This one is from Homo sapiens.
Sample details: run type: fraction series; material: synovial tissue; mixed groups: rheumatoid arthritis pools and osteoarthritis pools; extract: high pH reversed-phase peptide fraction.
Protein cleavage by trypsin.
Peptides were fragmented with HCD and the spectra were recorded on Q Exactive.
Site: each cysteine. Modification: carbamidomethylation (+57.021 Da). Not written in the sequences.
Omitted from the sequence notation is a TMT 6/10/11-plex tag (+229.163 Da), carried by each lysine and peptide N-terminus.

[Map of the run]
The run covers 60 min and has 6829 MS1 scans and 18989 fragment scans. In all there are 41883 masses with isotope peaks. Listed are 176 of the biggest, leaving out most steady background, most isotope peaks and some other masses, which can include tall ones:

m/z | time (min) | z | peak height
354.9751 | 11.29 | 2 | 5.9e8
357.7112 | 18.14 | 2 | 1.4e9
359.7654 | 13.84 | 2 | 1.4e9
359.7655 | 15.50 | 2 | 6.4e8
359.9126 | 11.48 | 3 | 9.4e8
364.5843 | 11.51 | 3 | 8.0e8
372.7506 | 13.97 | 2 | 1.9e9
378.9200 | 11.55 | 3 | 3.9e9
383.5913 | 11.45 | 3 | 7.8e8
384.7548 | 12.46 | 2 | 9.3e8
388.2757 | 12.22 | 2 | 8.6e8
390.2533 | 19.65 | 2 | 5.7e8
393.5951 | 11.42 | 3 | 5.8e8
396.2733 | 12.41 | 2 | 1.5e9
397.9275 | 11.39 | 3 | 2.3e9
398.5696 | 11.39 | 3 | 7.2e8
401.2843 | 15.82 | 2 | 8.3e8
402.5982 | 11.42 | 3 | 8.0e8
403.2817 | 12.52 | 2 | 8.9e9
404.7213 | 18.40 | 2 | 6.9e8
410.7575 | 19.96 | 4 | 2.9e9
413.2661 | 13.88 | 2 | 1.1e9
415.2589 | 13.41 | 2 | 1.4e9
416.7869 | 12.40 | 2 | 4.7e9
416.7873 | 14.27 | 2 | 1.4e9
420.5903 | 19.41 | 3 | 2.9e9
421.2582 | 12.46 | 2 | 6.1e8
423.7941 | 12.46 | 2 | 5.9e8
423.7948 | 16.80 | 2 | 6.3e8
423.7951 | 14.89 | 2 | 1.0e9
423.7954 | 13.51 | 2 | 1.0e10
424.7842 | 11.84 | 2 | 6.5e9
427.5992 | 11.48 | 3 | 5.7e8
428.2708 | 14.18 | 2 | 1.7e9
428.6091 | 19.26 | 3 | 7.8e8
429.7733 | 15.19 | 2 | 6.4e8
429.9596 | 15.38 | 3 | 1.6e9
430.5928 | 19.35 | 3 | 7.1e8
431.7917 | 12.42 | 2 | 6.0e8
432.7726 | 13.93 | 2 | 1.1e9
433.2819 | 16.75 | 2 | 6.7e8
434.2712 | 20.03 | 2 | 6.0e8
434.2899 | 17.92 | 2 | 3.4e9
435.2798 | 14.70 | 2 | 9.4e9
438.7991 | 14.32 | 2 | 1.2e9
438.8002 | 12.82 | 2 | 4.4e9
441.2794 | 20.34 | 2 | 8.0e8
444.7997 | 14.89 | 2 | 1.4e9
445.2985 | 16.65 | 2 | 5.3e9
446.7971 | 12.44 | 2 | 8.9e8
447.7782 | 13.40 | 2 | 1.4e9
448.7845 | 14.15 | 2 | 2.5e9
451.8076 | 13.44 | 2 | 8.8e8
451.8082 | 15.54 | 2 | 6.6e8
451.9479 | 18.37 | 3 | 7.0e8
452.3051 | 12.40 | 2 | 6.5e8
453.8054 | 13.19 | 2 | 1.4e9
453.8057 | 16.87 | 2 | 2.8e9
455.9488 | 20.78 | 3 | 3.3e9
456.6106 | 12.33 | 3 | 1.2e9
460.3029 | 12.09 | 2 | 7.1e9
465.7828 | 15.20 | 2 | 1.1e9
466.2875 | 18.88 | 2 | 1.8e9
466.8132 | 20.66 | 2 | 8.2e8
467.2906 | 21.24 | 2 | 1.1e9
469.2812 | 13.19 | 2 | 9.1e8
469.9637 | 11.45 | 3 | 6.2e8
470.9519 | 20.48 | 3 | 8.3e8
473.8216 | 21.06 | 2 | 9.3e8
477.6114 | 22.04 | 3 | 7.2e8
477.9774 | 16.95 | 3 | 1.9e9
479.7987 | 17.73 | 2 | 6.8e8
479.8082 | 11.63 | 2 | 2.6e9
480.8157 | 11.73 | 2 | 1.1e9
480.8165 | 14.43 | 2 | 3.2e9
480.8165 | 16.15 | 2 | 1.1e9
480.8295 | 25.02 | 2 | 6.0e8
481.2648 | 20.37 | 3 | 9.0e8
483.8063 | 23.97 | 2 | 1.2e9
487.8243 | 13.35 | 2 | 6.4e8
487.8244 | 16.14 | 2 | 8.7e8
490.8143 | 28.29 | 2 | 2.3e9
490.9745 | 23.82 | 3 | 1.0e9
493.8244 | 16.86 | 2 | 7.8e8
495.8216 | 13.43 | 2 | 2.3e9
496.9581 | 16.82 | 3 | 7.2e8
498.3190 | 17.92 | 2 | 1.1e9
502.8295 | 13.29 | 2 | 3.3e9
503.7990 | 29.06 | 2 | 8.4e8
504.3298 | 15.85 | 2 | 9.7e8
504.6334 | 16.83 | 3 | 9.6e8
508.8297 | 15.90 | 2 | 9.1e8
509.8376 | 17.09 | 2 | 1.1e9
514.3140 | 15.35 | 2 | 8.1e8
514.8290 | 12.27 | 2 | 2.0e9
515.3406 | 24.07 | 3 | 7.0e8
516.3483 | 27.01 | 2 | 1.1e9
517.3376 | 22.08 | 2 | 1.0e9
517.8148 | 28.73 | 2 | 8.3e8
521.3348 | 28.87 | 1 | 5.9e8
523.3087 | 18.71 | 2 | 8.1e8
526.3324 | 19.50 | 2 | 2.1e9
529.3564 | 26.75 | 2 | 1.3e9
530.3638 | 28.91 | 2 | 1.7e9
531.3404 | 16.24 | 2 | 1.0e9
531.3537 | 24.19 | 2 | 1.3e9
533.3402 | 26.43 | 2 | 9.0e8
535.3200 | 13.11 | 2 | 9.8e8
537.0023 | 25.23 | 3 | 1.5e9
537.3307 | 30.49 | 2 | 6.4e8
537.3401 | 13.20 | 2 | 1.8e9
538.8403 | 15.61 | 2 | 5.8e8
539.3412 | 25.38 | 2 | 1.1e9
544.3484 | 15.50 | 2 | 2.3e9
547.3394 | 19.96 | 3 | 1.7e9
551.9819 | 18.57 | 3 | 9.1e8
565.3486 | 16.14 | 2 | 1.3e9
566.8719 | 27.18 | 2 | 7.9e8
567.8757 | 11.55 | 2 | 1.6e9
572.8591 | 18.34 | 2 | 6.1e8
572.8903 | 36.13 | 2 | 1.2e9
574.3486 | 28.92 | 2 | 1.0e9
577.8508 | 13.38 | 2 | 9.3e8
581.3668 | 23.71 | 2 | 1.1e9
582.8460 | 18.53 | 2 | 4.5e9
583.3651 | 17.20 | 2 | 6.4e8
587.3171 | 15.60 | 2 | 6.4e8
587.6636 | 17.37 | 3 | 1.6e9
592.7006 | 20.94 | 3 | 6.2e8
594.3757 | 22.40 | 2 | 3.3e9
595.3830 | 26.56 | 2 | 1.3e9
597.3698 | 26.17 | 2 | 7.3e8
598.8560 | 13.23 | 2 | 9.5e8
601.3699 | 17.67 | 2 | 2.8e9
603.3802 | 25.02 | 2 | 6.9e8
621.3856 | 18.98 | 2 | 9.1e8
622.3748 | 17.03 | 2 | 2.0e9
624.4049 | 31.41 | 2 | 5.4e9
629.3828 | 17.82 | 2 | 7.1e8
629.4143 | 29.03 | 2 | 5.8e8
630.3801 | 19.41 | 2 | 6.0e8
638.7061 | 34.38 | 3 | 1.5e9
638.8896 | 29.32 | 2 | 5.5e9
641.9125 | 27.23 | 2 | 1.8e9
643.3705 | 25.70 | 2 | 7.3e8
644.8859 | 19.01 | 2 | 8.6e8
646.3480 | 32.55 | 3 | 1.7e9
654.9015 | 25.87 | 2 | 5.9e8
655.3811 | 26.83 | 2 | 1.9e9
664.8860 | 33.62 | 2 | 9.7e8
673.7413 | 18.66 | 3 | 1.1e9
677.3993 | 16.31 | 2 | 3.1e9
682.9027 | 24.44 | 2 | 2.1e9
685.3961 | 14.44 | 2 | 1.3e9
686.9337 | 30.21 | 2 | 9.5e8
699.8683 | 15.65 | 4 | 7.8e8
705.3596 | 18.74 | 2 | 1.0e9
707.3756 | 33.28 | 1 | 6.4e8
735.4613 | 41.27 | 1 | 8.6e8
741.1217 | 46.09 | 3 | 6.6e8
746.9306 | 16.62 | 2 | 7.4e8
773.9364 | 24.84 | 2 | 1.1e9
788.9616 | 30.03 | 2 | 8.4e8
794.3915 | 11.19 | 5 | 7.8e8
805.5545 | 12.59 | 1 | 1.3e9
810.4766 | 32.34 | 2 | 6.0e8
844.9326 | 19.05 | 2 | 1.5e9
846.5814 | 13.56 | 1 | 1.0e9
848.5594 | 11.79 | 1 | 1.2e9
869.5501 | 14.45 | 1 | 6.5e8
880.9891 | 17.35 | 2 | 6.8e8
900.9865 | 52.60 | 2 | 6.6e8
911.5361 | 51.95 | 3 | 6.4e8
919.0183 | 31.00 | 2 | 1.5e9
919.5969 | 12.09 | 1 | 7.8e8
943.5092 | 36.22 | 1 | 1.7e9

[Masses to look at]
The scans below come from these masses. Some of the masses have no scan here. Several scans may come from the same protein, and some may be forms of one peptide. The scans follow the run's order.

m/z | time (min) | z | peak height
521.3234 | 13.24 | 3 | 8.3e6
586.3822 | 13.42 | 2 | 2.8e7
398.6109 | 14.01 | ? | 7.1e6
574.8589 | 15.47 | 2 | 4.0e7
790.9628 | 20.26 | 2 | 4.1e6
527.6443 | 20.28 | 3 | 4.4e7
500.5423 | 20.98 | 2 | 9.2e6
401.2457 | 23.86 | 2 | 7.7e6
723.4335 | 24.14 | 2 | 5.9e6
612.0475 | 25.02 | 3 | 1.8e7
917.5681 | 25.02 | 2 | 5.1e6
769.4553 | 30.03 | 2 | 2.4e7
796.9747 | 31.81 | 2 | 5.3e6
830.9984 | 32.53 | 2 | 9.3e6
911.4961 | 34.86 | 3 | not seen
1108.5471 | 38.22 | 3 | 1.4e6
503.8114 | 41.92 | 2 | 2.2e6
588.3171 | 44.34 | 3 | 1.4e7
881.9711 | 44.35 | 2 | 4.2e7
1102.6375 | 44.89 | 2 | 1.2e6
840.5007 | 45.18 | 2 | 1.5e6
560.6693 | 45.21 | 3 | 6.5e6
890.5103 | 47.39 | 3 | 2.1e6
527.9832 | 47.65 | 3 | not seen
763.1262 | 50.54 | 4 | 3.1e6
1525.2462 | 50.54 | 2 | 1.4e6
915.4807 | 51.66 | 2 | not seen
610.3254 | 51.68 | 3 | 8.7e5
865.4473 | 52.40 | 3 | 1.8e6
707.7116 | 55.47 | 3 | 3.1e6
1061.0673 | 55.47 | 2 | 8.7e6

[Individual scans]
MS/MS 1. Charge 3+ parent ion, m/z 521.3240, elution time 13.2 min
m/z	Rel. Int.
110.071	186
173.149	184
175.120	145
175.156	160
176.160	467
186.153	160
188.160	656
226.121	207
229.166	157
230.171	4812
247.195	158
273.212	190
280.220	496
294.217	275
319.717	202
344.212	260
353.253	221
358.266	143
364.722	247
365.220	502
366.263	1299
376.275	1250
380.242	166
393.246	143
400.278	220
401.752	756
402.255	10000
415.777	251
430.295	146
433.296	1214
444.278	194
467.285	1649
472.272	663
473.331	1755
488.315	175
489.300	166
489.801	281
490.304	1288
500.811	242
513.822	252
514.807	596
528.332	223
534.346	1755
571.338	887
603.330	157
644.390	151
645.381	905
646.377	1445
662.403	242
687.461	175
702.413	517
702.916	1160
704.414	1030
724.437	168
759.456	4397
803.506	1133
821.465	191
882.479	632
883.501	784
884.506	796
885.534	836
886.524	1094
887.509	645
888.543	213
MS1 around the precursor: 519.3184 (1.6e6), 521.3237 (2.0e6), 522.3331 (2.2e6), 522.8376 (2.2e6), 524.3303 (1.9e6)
Rank 1: KTDPQTGK
Estimated probability: 0.99
Peak labels: b3²⁺ = 402.255, intact tag = 230.171, y5 = 759.456, y3 = 534.346, y1 = 376.275, y2 = 433.296, b3 = 803.506, y4-NH3 = 645.381, b5²⁺ = 514.807, b1²⁺ = 294.217, y4 = 662.403, internal PQ = 226.121, y4-H2O = 644.390, b3-H2O²⁺ = 393.246, y1-H2O = 358.266

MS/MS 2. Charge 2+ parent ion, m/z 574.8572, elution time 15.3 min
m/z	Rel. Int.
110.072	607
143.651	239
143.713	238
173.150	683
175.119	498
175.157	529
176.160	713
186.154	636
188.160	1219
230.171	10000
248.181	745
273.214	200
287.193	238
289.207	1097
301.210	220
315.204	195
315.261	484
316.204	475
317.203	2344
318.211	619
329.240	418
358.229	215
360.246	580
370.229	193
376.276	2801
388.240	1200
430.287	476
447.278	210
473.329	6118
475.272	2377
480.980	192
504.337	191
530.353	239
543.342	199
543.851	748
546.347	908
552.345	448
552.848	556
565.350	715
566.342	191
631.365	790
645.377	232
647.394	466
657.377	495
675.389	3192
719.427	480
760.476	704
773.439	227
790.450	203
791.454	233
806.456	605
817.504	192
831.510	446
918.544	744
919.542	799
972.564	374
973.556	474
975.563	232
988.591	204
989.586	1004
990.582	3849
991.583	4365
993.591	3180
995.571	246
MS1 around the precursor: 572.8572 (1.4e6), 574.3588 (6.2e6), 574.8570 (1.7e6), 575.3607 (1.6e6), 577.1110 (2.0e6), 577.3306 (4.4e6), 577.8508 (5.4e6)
Rank 1: SASVTPK at M+1
Estimated probability: 0.95
Peak labels: intact tag = 230.171, y2 = 473.329, b5 = 675.389, y1 = 376.276, b3 = 475.272, b1 = 317.203, b2 = 388.240, a1 = 289.207, parent-H2O²⁺ = 565.350, y5 = 760.476, a2 = 360.246, b5-H2O = 657.377, a5 = 647.394, y6 = 831.510, a3 = 447.278, b2-H2O = 370.229

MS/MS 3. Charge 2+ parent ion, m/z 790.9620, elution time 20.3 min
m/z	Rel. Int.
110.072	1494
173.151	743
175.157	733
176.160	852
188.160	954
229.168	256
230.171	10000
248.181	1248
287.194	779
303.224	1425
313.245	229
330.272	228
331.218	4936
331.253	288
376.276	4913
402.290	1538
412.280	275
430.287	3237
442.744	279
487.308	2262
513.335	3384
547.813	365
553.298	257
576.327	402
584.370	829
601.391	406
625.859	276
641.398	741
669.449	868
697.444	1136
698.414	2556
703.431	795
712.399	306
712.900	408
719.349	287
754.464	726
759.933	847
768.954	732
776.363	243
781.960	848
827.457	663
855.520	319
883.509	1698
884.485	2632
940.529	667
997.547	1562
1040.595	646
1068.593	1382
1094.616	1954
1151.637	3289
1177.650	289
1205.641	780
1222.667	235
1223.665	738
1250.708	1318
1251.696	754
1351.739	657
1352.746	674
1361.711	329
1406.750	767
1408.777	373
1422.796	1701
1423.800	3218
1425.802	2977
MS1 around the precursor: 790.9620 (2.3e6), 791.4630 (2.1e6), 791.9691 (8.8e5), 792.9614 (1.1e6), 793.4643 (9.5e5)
Rank 1: TVGPLGEGGAHK
Estimated probability: 0.99
Peak labels: intact tag = 230.171, b1 = 331.218, y1 = 376.276, y2 = 513.335, y10 = 1151.637, b2 = 430.287, y7 = 884.485, y5 = 698.414, b3 = 487.308, y9 = 1094.616, b7 = 883.509, b9 = 997.547, a2 = 402.290, immonium H = 110.072, a1 = 303.224, b10 = 1068.593, y11 = 1250.708, b5 = 697.444, a5 = 669.449, parent-H2O²⁺ = 781.960, b11 = 1205.641, y4 = 641.398, b6 = 754.464, b8 = 940.529, y6 = 827.457, a10 = 1040.595, y10²⁺ = 576.327, y9²⁺ = 547.813, a7 = 855.520, a11 = 1177.650, y7²⁺ = 442.744, y11²⁺ = 625.859, b2-H2O = 412.280

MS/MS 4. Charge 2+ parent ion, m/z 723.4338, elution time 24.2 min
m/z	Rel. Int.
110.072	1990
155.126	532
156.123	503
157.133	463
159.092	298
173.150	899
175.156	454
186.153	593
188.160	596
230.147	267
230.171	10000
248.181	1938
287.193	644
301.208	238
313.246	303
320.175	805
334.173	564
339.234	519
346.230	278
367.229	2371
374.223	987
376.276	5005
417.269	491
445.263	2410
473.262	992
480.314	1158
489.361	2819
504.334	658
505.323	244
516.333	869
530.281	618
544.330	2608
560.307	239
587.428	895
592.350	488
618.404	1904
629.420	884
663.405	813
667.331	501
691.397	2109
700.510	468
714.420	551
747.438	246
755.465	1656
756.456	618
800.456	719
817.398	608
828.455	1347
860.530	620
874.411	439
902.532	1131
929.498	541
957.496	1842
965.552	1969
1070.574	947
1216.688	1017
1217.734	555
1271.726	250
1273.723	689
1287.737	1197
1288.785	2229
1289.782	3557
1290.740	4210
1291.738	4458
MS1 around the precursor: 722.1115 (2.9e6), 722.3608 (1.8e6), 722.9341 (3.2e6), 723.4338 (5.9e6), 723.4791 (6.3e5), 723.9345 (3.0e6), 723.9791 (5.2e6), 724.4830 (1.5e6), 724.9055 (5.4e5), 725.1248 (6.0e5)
Rank 1: GSAVFHEIK
Estimated probability: 0.99
Peak labels: intact tag = 230.171, y1 = 376.276, y2 = 489.361, b4 = 544.330, b3 = 445.263, b5 = 691.397, immonium H = 110.072, y3 = 618.404, b7 = 957.496, y4 = 755.465, b6 = 828.455, y5 = 902.532, b2 = 374.223, b8 = 1070.574, a4 = 516.333, a5 = 663.405, b1 = 287.193, parent-H2O²⁺ = 714.420, a3 = 417.269, a2 = 346.230

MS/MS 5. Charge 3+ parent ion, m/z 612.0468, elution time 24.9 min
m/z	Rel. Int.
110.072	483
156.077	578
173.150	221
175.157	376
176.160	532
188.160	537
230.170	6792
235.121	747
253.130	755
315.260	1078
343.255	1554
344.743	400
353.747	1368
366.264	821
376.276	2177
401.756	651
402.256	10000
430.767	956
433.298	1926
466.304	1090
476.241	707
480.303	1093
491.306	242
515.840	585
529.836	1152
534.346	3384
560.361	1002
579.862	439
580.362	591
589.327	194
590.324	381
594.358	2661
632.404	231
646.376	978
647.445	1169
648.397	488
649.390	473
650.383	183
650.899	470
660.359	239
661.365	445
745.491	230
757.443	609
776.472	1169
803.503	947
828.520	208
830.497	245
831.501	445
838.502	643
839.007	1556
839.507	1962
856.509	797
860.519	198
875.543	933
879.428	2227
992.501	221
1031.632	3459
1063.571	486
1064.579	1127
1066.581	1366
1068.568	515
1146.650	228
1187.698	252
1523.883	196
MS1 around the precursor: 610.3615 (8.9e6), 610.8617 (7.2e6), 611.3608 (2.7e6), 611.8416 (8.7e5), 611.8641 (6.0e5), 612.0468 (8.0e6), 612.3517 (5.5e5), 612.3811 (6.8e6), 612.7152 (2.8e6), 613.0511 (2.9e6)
Rank 1: TKDGVVEITGK
Estimated probability: 0.99
Peak labels: b3²⁺ = 402.256, intact tag = 230.170, y8 = 1031.632, y3 = 534.346, b7²⁺ = 594.358, y1 = 376.276, y2 = 433.298, y5 = 776.472, b6²⁺ = 529.836, b5²⁺ = 480.303, b4²⁺ = 430.767, b3 = 803.503, y6 = 875.543, b8²⁺ = 650.899, b2²⁺ = 344.743, b7 = 1187.698, y9 = 1146.650, b4 = 860.519

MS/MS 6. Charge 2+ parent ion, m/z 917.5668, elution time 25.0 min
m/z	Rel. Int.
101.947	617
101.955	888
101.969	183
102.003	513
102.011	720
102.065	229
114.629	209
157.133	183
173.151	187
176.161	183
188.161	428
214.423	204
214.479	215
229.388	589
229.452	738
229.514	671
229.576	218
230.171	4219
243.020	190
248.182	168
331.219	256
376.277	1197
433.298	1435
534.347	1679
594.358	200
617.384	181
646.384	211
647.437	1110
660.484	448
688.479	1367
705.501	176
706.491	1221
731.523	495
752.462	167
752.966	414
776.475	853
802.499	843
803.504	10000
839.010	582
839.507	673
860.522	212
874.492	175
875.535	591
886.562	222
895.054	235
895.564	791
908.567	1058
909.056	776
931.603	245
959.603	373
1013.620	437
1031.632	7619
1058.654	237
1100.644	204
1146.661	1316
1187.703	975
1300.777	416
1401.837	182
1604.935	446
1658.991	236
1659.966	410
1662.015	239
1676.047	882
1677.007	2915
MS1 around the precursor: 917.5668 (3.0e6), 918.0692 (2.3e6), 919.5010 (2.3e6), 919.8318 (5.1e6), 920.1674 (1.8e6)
The same neutral mass as scan 5, at another charge and at about the same time. The peaks in common include that scan's b7²⁺, y1, y2, y3, y5, y6, y8 and y9.
Rank 1: TKDGVVEITGK
Estimated probability: 0.99
Peak labels: b3 = 803.504, y8 = 1031.632, intact tag = 230.171, y3 = 534.347, y2 = 433.298, b2 = 688.479, y9 = 1146.661, y1 = 376.277, y4 = 647.437, parent-H2O²⁺ = 908.567, b7 = 1187.703, y5 = 776.475, parent-NH3²⁺ = 909.056, y6 = 875.535, a2 = 660.484, y8-H2O = 1013.620, b8 = 1300.777, b5 = 959.603, b1 = 331.219, a5 = 931.603, b6 = 1058.654, b4 = 860.522, b7²⁺ = 594.358, b9 = 1401.837, y10²⁺ = 752.462

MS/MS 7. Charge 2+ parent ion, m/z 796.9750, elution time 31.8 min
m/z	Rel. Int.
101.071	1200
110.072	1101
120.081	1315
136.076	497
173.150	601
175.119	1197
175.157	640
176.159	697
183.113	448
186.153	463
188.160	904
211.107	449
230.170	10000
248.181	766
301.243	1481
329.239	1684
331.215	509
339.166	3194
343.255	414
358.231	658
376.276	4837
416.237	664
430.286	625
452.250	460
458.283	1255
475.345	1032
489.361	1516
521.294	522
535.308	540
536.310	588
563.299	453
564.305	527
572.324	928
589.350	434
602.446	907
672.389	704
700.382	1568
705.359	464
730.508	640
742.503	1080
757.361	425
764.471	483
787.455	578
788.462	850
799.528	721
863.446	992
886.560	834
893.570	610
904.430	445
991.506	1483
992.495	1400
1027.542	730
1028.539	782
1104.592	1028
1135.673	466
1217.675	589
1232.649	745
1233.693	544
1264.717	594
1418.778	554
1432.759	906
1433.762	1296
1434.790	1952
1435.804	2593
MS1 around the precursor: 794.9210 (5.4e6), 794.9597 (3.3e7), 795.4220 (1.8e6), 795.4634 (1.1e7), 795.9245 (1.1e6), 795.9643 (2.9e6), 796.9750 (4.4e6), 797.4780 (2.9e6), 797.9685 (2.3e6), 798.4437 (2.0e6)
Rank 1: VENQYQLLK
Estimated probability: 0.99
Peak labels: intact tag = 230.170, y1 = 376.276, b1 = 329.239, b4 = 700.382, y2 = 489.361, b6 = 991.506, a1 = 301.243, b2 = 458.283, immonium Q = 101.071, b7 = 1104.592, b5 = 863.446, b3 = 572.324, y3 = 602.446, parent-NH3²⁺ = 788.462, a4 = 672.389, y4 = 730.508, a2 = 430.286, y5 = 893.570, y8 = 1264.717, b8 = 1217.675, immonium Y = 136.076, y7 = 1135.673

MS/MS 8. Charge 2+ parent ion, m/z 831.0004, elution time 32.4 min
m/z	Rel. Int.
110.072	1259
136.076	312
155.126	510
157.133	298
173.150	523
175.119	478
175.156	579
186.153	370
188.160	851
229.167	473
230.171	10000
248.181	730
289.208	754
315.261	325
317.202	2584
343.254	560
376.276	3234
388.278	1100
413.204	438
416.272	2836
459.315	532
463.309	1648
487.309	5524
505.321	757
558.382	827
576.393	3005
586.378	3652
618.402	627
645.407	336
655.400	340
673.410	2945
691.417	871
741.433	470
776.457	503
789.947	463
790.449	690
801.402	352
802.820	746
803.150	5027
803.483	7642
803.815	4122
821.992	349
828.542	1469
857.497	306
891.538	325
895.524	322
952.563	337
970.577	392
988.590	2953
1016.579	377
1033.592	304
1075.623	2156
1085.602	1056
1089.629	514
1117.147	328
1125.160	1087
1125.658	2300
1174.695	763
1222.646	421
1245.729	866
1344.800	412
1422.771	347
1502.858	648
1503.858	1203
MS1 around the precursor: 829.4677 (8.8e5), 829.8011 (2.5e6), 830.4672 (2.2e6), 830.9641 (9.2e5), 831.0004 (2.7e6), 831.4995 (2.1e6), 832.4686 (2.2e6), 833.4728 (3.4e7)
Rank 1: SVAVSPSLDLSK
Estimated probability: 0.99
Peak labels: intact tag = 230.171, b3 = 487.309, b4 = 586.378, y1 = 376.276, y3 = 576.393, y7 = 988.590, b5 = 673.410, b2 = 416.272, b1 = 317.202, y8 = 1075.623, y2 = 463.309, a2 = 388.278, b9 = 1085.602, y4 = 691.417, y10 = 1245.729, y3-H2O = 558.382, y9 = 1174.695, a1 = 289.208, a3 = 459.315, internal PSLD = 413.204, y11 = 1344.800, b8 = 970.577, parent-H2O²⁺ = 821.992, b5-H2O = 655.400, b8-H2O = 952.563, y6 = 891.538, b7 = 857.497

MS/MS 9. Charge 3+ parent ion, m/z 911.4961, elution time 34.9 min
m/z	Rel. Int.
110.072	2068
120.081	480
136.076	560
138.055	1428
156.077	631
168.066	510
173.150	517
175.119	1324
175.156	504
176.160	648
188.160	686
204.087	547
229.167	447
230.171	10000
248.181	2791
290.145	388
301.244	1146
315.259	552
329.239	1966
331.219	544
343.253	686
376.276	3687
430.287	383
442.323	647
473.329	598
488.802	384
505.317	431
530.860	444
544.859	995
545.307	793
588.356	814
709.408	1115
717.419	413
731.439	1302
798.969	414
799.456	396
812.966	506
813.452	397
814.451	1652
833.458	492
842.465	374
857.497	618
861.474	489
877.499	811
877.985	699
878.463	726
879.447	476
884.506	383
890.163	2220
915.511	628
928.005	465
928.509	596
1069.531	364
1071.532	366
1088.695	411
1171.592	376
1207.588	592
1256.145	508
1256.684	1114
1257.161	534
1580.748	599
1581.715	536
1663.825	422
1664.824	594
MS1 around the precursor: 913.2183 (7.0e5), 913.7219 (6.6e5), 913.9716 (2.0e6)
Rank 1: VLSTTKPFEYETPEM[+15.9949]EK
Estimated probability: 0.99
Peak labels: intact tag = 230.171, y1 = 376.276, parent-CH4SO³⁺ = 890.163, b1 = 329.239, y5-CH4SO = 814.451, b5 = 731.439, a1 = 301.244, b6²⁺ = 544.859, y3-CH4SO = 588.356, b11²⁺ = 877.499, y5 = 878.463, b2 = 442.323, b12²⁺ iso1 = 928.509, immonium Y = 136.076, b10²⁺ = 812.966, immonium F = 120.081, b12²⁺ = 928.005, y2 = 505.317, b6 = 1088.695

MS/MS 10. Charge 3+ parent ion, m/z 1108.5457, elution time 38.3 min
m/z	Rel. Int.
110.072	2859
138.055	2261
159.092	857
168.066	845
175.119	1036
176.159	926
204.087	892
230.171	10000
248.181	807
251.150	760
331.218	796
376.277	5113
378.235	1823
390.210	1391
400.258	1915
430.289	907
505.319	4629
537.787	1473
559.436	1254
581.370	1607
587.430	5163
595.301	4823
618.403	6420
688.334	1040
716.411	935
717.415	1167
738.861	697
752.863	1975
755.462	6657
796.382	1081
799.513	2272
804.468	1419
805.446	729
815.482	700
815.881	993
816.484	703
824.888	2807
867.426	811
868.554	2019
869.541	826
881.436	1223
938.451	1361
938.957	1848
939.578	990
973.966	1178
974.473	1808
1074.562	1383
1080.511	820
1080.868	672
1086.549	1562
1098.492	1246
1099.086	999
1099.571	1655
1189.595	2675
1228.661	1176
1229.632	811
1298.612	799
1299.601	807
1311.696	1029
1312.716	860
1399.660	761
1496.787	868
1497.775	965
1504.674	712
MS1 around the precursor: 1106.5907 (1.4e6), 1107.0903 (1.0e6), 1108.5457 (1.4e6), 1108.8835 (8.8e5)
Rank 1: KPDCDDWESGLNAM[+15.9949]ECALHLEK at M+2
Estimated probability: 0.95
Peak labels: intact tag = 230.171, y4 = 755.462, y3 = 618.403, b1 = 587.430, y1 = 376.277, b6²⁺ = 595.301, y2 = 505.319, immonium H = 110.072, b10²⁺ = 824.888, b6 = 1189.595, b3 = 799.513, y5 = 868.554, b8²⁺ = 752.863, b3²⁺ = 400.258, b12²⁺ iso1 = 938.957, y4²⁺ = 378.235, b13²⁺ iso1 = 974.473, parent-CH4SO³⁺ = 1086.549, b5²⁺ = 537.787, b5 = 1074.562, b12²⁺ = 938.451, a1 = 559.436, b11²⁺ = 881.436, b13²⁺ = 973.966, y8 = 1228.661, b9²⁺ = 796.382, y9-CH4SO = 1311.696, b10-H2O²⁺ = 815.881, y6 = 939.578, immonium W = 159.092, internal LH = 251.150

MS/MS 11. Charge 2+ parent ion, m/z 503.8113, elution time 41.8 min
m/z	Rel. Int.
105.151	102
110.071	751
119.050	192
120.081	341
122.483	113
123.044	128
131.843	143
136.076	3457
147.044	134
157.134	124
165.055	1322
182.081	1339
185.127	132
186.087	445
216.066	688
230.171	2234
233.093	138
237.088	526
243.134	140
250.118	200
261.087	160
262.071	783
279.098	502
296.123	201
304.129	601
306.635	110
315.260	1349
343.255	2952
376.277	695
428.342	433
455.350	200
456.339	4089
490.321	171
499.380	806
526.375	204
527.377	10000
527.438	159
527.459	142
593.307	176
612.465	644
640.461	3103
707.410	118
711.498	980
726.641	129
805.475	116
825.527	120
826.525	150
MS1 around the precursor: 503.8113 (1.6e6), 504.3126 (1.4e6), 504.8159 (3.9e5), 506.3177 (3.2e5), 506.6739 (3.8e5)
Rank 1: IIAIANY
Estimated probability: 0.99
Peak labels: b3 = 527.377, b2 = 456.339, immonium Y = 136.076, b4 = 640.461, b1 = 343.255, intact tag = 230.171, a1 = 315.260, y1 = 182.081, b5 = 711.498, a3 = 499.380, a4 = 612.465, y2-NH3 = 279.098, internal AN = 186.087, a2 = 428.342, y2 = 296.123, internal IA = 185.127, internal IA-CO = 157.134

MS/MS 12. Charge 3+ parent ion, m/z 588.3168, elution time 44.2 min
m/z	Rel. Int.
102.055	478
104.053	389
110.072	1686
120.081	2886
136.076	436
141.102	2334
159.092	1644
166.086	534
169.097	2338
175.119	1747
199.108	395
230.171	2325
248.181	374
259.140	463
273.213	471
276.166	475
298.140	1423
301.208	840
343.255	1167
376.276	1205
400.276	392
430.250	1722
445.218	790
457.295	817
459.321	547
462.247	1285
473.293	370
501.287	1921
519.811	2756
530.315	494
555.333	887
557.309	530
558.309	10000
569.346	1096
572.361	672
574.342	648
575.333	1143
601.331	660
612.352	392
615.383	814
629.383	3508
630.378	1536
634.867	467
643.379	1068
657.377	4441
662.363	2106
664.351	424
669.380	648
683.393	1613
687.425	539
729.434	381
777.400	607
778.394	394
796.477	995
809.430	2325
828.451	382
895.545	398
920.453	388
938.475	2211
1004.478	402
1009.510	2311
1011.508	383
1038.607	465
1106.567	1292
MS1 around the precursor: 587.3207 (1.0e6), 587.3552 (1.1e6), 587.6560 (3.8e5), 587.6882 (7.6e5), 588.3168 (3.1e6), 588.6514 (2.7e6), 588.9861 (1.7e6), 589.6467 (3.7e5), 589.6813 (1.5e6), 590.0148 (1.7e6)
Rank 1: AEAGVPAEFSIWTR
Estimated probability: 0.99
Peak labels: b4 = 558.309, b5 = 657.377, a5 = 629.383, immonium F = 120.081, internal PA = 169.097, internal PA-CO = 141.102, intact tag = 230.171, y6 = 809.430, y8 = 1009.510, y7 = 938.475, y5 = 662.363, b3 = 501.287, y1 = 175.119, b2 = 430.250, immonium W = 159.092, internal PAE = 298.140, y9 = 1106.567, y3 = 462.247, y4 = 575.333, b1 = 301.208, y3-NH3 = 445.218, a4 = 530.315, immonium E = 102.055, y2 = 276.166, a1 = 273.213, y2-NH3 = 259.140, a3 = 473.293

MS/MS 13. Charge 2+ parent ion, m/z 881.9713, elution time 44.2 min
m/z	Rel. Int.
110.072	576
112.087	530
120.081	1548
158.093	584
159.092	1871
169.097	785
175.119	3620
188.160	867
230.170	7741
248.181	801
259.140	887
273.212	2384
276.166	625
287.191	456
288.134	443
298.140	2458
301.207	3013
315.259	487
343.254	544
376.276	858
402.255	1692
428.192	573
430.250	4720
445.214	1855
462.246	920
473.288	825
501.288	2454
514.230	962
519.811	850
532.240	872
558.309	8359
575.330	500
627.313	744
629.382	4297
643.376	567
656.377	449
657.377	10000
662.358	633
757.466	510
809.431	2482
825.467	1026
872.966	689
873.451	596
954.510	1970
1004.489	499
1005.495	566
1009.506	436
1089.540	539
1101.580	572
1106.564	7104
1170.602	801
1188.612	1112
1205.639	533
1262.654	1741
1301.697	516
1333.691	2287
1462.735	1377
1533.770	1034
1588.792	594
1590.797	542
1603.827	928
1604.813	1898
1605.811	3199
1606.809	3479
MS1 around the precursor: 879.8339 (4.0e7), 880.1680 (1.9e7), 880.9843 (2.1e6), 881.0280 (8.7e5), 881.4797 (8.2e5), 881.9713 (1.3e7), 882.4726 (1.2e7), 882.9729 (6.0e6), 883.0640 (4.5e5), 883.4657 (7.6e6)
Same neutral mass as scan 12, in a different charge state and at about the same time. The peaks in common include that scan's y1, y2, y3, y4, y5, y6, y8 and y9.
Rank 1: AEAGVPAEFSIWTR
Estimated probability: 0.99
Peak labels: b5 = 657.377, b4 = 558.309, intact tag = 230.170, y9 = 1106.564, b2 = 430.250, a5 = 629.382, y1 = 175.119, b1 = 301.207, y6 = 809.431, internal PAE = 298.140, b3 = 501.288, a1 = 273.212, y12 = 1333.691, b8 = 954.510, immonium W = 159.092, y11 = 1262.654, a2 = 402.255, immonium F = 120.081, y13 = 1462.735, b10 = 1188.612, b7 = 825.467, y3 = 462.246, y2-NH3 = 259.140, internal PAEFS = 532.240, a3 = 473.288, b10-H2O = 1170.602, internal PA = 169.097, parent-H2O²⁺ = 872.966, y5 = 662.358, y2 = 276.166, parent-NH3²⁺ = 873.451, y1-NH3 = 158.093, b9 = 1101.580, y9-NH3 = 1089.540, y10 = 1205.639, immonium R-NH3 = 112.087, b11 = 1301.697, y4 = 575.330, internal WT = 288.134, y8 = 1009.506

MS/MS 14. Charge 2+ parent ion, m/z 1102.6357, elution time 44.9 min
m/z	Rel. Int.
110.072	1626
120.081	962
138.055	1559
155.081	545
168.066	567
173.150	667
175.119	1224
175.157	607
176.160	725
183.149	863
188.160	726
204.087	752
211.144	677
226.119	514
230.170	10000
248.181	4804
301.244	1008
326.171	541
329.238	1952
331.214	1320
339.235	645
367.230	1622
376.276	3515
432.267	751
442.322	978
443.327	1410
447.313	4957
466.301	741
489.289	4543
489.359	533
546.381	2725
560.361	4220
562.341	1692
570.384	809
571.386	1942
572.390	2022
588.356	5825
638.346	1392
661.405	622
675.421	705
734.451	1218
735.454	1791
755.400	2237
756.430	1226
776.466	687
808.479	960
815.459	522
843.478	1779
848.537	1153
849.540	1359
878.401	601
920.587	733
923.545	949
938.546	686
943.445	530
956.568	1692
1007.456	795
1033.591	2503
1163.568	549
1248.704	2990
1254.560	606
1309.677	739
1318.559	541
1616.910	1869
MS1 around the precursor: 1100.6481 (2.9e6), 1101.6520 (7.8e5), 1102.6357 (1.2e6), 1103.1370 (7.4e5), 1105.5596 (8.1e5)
Rank 1: TTGVPASLPVEFTIDAK
Estimated probability: 0.99
Peak labels: intact tag = 230.170, b4 = 588.356, y2 = 447.313, b3 = 489.289, a4 = 560.361, y1 = 376.276, y9 = 1248.704, y13 = 1616.910, b7 = 843.478, y3 = 562.341, b8 = 956.568, b1 = 331.214, immonium F = 120.081, y6 = 923.545, b2 = 432.267, y4 = 675.421, y5 = 776.466, b8-H2O = 938.546, internal PVE = 326.171

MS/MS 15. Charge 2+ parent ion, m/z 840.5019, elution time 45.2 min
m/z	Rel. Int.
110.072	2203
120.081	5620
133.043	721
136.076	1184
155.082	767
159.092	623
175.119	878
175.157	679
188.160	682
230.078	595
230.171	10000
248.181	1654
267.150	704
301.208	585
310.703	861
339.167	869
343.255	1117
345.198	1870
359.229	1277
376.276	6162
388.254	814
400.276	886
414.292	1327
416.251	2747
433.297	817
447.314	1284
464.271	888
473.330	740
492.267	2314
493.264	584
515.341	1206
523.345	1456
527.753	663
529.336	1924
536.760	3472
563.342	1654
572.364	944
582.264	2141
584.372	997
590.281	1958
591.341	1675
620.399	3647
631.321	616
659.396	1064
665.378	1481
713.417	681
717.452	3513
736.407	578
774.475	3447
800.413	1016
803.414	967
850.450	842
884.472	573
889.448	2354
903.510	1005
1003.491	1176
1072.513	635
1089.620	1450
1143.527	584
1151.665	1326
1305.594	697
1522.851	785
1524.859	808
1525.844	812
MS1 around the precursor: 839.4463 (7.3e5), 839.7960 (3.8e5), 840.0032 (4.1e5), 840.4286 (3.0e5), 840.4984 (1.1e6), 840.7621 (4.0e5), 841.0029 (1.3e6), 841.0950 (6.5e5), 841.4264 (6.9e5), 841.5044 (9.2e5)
Rank 1: WLPELVEHAK
Estimated probability: 0.99
Peak labels: intact tag = 230.171, y1 = 376.276, b1 = 416.251, immonium H = 110.072, b2 = 529.336, y8 = 1151.665, y2 = 447.314, y3 = 584.372, a1 = 388.254, y4 = 713.417, immonium W = 159.092

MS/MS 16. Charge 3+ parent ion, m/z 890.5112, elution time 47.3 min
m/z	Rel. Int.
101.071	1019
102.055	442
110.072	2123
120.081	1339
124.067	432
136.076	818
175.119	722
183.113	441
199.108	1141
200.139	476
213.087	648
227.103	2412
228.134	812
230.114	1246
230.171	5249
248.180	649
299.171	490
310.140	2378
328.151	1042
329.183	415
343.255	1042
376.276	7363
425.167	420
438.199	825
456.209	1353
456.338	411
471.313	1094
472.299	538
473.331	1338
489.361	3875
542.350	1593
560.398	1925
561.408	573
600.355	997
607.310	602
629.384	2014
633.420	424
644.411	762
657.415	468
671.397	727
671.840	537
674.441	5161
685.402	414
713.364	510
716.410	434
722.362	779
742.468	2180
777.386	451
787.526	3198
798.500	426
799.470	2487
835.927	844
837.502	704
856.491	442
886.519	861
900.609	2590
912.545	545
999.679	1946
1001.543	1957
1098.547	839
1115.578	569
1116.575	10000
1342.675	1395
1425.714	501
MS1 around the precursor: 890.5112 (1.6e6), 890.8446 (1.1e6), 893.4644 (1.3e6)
Rank 1: LGAASLGSDDPETQVVLINAIK
Estimated probability: 0.99
Peak labels: b10 = 1116.575, y1 = 376.276, intact tag = 230.171, y4 = 674.441, y2 = 489.361, y5 = 787.526, y6 = 900.609, internal PE = 227.103, internal PET-H2O = 310.140, b6 = 742.468, b5 = 629.384, b9 = 1001.543, y7 = 999.679, y3 = 560.398, b4 = 542.350, b12 = 1342.675, internal PETQ = 456.209, internal TQ = 230.114, internal PE-CO = 199.108, b3 = 471.313, internal PET = 328.151, b1 = 343.255, immonium Q = 101.071, b8 = 886.519, internal QV = 228.134, internal DP = 213.087, b13-H2O = 1425.714, internal INA = 299.171, internal QV-CO = 200.139, y4-NH3 = 657.415, immonium E = 102.055, internal TQV = 329.183

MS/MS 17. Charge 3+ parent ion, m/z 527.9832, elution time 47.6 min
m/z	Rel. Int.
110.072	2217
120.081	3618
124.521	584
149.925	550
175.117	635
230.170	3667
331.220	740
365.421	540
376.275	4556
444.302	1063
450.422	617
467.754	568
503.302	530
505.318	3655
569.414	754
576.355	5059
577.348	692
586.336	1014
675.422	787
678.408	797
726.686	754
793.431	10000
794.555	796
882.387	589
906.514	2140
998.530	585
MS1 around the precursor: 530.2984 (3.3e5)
Rank 1: SLFTDLVAEK at M+1
Estimated probability: 0.99
Peak labels: b5 = 793.431, y3 = 576.355, y1 = 376.275, intact tag = 230.170, y2 = 505.318, immonium F = 120.081, b6 = 906.514, b4 = 678.408, y4 = 675.422, b3 = 577.348

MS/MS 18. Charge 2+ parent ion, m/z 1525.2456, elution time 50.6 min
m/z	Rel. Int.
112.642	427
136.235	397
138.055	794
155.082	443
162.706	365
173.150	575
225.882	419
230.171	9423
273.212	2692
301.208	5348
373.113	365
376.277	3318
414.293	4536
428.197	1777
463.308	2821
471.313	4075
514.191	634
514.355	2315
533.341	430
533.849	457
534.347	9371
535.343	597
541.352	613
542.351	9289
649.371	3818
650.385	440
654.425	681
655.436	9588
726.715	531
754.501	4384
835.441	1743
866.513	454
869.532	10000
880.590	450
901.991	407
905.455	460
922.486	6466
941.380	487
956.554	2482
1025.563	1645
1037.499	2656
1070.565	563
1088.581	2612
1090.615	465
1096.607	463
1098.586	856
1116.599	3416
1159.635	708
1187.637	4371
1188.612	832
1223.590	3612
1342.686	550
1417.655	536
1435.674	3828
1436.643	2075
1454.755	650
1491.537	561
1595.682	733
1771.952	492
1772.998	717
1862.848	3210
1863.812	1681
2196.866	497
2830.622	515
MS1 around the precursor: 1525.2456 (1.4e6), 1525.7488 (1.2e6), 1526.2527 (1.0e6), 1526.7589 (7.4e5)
Rank 1: ALGALVDSCAPGLCPDWDSWDASK
Estimated probability: 0.99
Peak labels: b7 = 869.532, b5 = 655.436, intact tag = 230.171, y3 = 534.347, b4 = 542.351, y6 = 922.486, b1 = 301.208, b2 = 414.293, b6 = 754.501, b10 = 1187.637, b3 = 471.313, y10 = 1435.674, y4 = 649.371, y8 = 1223.590, b9 = 1116.599, y1 = 376.277, y14 = 1862.848, y2 = 463.308, a1 = 273.212, y7 = 1037.499, b8 = 956.554, a4 = 514.355, internal PGLC = 428.197, y5 = 835.441, b9-H2O = 1098.586, y11 = 1595.682, a10 = 1159.635, internal PDWD = 514.191, y10-H2O = 1417.655, y6-NH3 = 905.455, internal PG = 155.082

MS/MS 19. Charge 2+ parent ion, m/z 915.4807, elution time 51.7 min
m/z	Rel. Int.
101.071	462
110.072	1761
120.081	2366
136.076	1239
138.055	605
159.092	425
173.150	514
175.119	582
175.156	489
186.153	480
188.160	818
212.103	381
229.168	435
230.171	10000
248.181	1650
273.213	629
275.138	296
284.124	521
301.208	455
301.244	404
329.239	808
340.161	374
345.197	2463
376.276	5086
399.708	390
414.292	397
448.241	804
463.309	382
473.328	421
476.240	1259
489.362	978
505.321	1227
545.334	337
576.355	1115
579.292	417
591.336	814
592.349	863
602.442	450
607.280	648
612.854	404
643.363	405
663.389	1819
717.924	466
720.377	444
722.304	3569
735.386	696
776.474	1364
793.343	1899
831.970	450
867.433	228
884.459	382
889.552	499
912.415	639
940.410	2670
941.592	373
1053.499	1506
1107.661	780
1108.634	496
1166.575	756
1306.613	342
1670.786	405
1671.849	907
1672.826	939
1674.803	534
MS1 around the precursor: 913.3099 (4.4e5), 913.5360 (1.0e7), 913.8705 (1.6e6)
Rank 1: DMMDAFILSAEK at M+1
Estimated probability: 0.99
Peak labels: intact tag = 230.171, y1 = 376.276, b4 = 722.304, b6 = 940.410, b1 = 345.197, immonium F = 120.081, b5 = 793.343, y4 = 663.389, b7 = 1053.499, y5 = 776.474, b2 = 476.240, y2 = 505.321, y3 = 576.355, a2 = 448.241, y8 = 1107.661, b8 = 1166.575, b3 = 607.280, a6 = 912.415, y6 = 889.552, y8-H2O²⁺ = 545.334

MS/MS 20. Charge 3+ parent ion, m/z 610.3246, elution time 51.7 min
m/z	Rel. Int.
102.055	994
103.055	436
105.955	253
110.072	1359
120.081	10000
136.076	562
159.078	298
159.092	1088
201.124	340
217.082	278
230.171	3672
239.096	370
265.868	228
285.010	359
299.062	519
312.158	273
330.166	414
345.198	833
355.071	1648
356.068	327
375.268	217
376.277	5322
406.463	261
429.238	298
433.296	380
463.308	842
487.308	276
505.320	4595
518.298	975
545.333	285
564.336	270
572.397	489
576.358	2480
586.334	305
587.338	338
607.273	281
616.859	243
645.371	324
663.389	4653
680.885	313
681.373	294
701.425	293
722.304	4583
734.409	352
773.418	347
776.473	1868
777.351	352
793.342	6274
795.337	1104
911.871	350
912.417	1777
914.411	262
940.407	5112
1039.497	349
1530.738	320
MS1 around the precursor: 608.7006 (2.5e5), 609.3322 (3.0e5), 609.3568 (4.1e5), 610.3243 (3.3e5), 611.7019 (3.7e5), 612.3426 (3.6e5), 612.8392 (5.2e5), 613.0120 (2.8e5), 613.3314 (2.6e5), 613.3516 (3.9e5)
Rank 1: DMMDAFILSAEK
Estimated probability: 0.99
Peak labels: immonium F = 120.081, b5 = 793.342, y1 = 376.277, b6 = 940.407, y4 = 663.389, y2 = 505.320, b4 = 722.304, intact tag = 230.171, y3 = 576.358, y5 = 776.473, a6 = 912.417, immonium E = 102.055, b1 = 345.198, internal LS = 201.124, y4-H2O = 645.371, internal SA = 159.078, y8-H2O²⁺ = 545.333, b3 = 607.273, y2-H2O = 487.308

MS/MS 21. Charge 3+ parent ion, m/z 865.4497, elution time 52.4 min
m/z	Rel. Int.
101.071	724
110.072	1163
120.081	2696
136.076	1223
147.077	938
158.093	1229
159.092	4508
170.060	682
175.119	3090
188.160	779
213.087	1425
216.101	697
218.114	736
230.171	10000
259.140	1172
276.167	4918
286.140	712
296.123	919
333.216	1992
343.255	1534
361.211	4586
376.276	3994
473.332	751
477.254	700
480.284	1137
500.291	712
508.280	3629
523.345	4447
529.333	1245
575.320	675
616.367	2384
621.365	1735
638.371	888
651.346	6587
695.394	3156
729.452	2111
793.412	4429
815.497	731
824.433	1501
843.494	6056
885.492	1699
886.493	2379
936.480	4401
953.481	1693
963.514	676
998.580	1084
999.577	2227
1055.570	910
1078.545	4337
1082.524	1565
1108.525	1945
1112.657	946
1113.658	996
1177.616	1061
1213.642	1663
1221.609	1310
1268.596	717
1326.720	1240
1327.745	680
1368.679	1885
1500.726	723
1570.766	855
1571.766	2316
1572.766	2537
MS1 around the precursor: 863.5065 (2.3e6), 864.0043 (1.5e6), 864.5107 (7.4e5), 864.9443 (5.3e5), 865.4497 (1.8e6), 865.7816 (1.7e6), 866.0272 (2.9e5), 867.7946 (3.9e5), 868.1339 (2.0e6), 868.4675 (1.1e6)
Rank 1: LWSLNPDTGLWEEEGDFK
Estimated probability: 0.99
Peak labels: intact tag = 230.171, b5 = 843.494, immonium W = 159.092, y2 = 523.345, y1 = 376.276, y4 = 695.394, immonium F = 120.081, b3 = 616.367, b4 = 729.452, y6 = 953.481, b9 = 1213.642, y7 = 1082.524, b1 = 343.255, y5 = 824.433, b2 = 529.333, b10 = 1326.720, b7 = 1055.570, y3 = 638.371, a5 = 815.497, y8 = 1268.596

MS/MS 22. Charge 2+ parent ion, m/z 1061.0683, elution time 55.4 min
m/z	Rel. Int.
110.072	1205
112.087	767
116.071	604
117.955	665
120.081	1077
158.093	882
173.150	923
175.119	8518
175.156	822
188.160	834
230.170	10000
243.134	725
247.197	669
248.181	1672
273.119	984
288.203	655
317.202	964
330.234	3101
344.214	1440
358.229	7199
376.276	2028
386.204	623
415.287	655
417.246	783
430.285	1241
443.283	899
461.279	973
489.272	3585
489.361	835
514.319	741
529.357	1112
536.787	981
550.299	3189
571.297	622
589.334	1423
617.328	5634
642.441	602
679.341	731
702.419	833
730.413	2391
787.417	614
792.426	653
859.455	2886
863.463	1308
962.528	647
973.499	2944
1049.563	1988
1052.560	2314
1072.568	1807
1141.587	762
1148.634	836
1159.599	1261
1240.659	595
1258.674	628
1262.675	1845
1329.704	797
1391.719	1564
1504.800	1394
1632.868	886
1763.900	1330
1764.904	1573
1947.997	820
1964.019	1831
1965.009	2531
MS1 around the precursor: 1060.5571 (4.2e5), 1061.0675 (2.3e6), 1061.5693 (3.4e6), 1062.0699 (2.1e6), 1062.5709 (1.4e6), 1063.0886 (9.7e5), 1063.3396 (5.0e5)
Rank 1: QMQLENVSVALEFLDR
Estimated probability: 0.99
Peak labels: intact tag = 230.170, y1 = 175.119, b1 = 358.229, b3 = 617.328, b2 = 489.272, y4 = 550.299, a1 = 330.234, b6 = 973.499, b5 = 859.455, b4 = 730.413, parent-NH3²⁺ = 1052.560, y9 = 1049.563, y11 = 1262.675, b7 = 1072.568, y15 iso1 = 1764.904, y12 = 1391.719, a3 = 589.334, y13 = 1504.800, y15 = 1763.900, y7 = 863.463, b8 = 1159.599, immonium F = 120.081, y2-NH3 = 273.119, a2 = 461.279, y14 = 1632.868, y1-NH3 = 158.093, y10 = 1148.634, a4 = 702.419, b10 = 1329.704, immonium R-NH3 = 112.087, b8-H2O = 1141.587, y5 = 679.341, internal LE = 243.134, y6 = 792.426, y8 = 962.528, b9 = 1258.674, y3-NH3 = 386.204, b9-H2O = 1240.659

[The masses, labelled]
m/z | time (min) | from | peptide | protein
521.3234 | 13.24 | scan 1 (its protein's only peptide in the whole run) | KTDPQTGK | GPD2 (rests on one peptide)
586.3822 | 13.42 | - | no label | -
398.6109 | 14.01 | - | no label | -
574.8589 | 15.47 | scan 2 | SASVTPK at M+1 | IFI16
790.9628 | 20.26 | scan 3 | TVGPLGEGGAHK | FLNA (or a close relative)
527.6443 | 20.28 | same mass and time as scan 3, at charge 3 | TVGPLGEGGAHK | FLNA (or a close relative)
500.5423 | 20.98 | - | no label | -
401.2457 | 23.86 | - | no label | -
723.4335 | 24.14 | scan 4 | GSAVFHEIK | CILP
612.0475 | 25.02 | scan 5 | TKDGVVEITGK | HSPB1
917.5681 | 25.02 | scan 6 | TKDGVVEITGK | HSPB1
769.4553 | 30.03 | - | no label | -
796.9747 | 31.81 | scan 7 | VENQYQLLK | IKBIP
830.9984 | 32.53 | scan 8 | SVAVSPSLDLSK | FLNA
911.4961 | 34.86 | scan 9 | VLSTTKPFEYETPEM[+15.9949]EK | IFI16
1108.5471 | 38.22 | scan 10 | KPDCDDWESGLNAM[+15.9949]ECALHLEK at M+2 | FTH1
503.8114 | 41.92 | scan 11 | IIAIANY | IFI16
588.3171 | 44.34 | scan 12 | AEAGVPAEFSIWTR | FLNA
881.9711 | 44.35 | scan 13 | AEAGVPAEFSIWTR | FLNA
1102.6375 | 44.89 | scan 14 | TTGVPASLPVEFTIDAK | FLNA
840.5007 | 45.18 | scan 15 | WLPELVEHAK | ALDH6A1
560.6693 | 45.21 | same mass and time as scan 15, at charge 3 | WLPELVEHAK | ALDH6A1
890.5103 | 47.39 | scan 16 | LGAASLGSDDPETQVVLINAIK | TLN2
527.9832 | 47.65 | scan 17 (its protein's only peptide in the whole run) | SLFTDLVAEK at M+1 | PZP (rests on one peptide)
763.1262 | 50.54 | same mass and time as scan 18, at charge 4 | ALGALVDSCAPGLCPDWDSWDASK | FLNA
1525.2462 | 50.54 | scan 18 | ALGALVDSCAPGLCPDWDSWDASK | FLNA
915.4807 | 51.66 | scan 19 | DMMDAFILSAEK at M+1 | CYP1B1
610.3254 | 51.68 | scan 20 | DMMDAFILSAEK | CYP1B1
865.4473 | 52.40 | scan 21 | LWSLNPDTGLWEEEGDFK | CILP
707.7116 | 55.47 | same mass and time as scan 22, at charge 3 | QMQLENVSVALEFLDR | FLNA (or a close relative)
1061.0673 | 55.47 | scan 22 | QMQLENVSVALEFLDR | FLNA (or a close relative)

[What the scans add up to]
- Scans 2, 9 and 11: 3 peptides of Gamma-interferon-inducible protein 16 (IFI16, Q16666). These scans cover residues 209-225, 629-635 and 668-674 of its 785 residues.
- Scans 3, 8, 12, 13, 14, 18 and 22: 6 peptides of Filamin-A (FLNA, P21333). These scans cover residues 101-116, 197-220, 962-973, 1557-1573, 2229-2240 and 2251-2264 of its 2647 residues. 2 of the peptides could also come from a close relative.
- Scans 4 and 21: 2 peptides of Cartilage intermediate layer protein 1 (CILP, O75339). These scans cover residues 561-569 and 698-715 of its 1184 residues.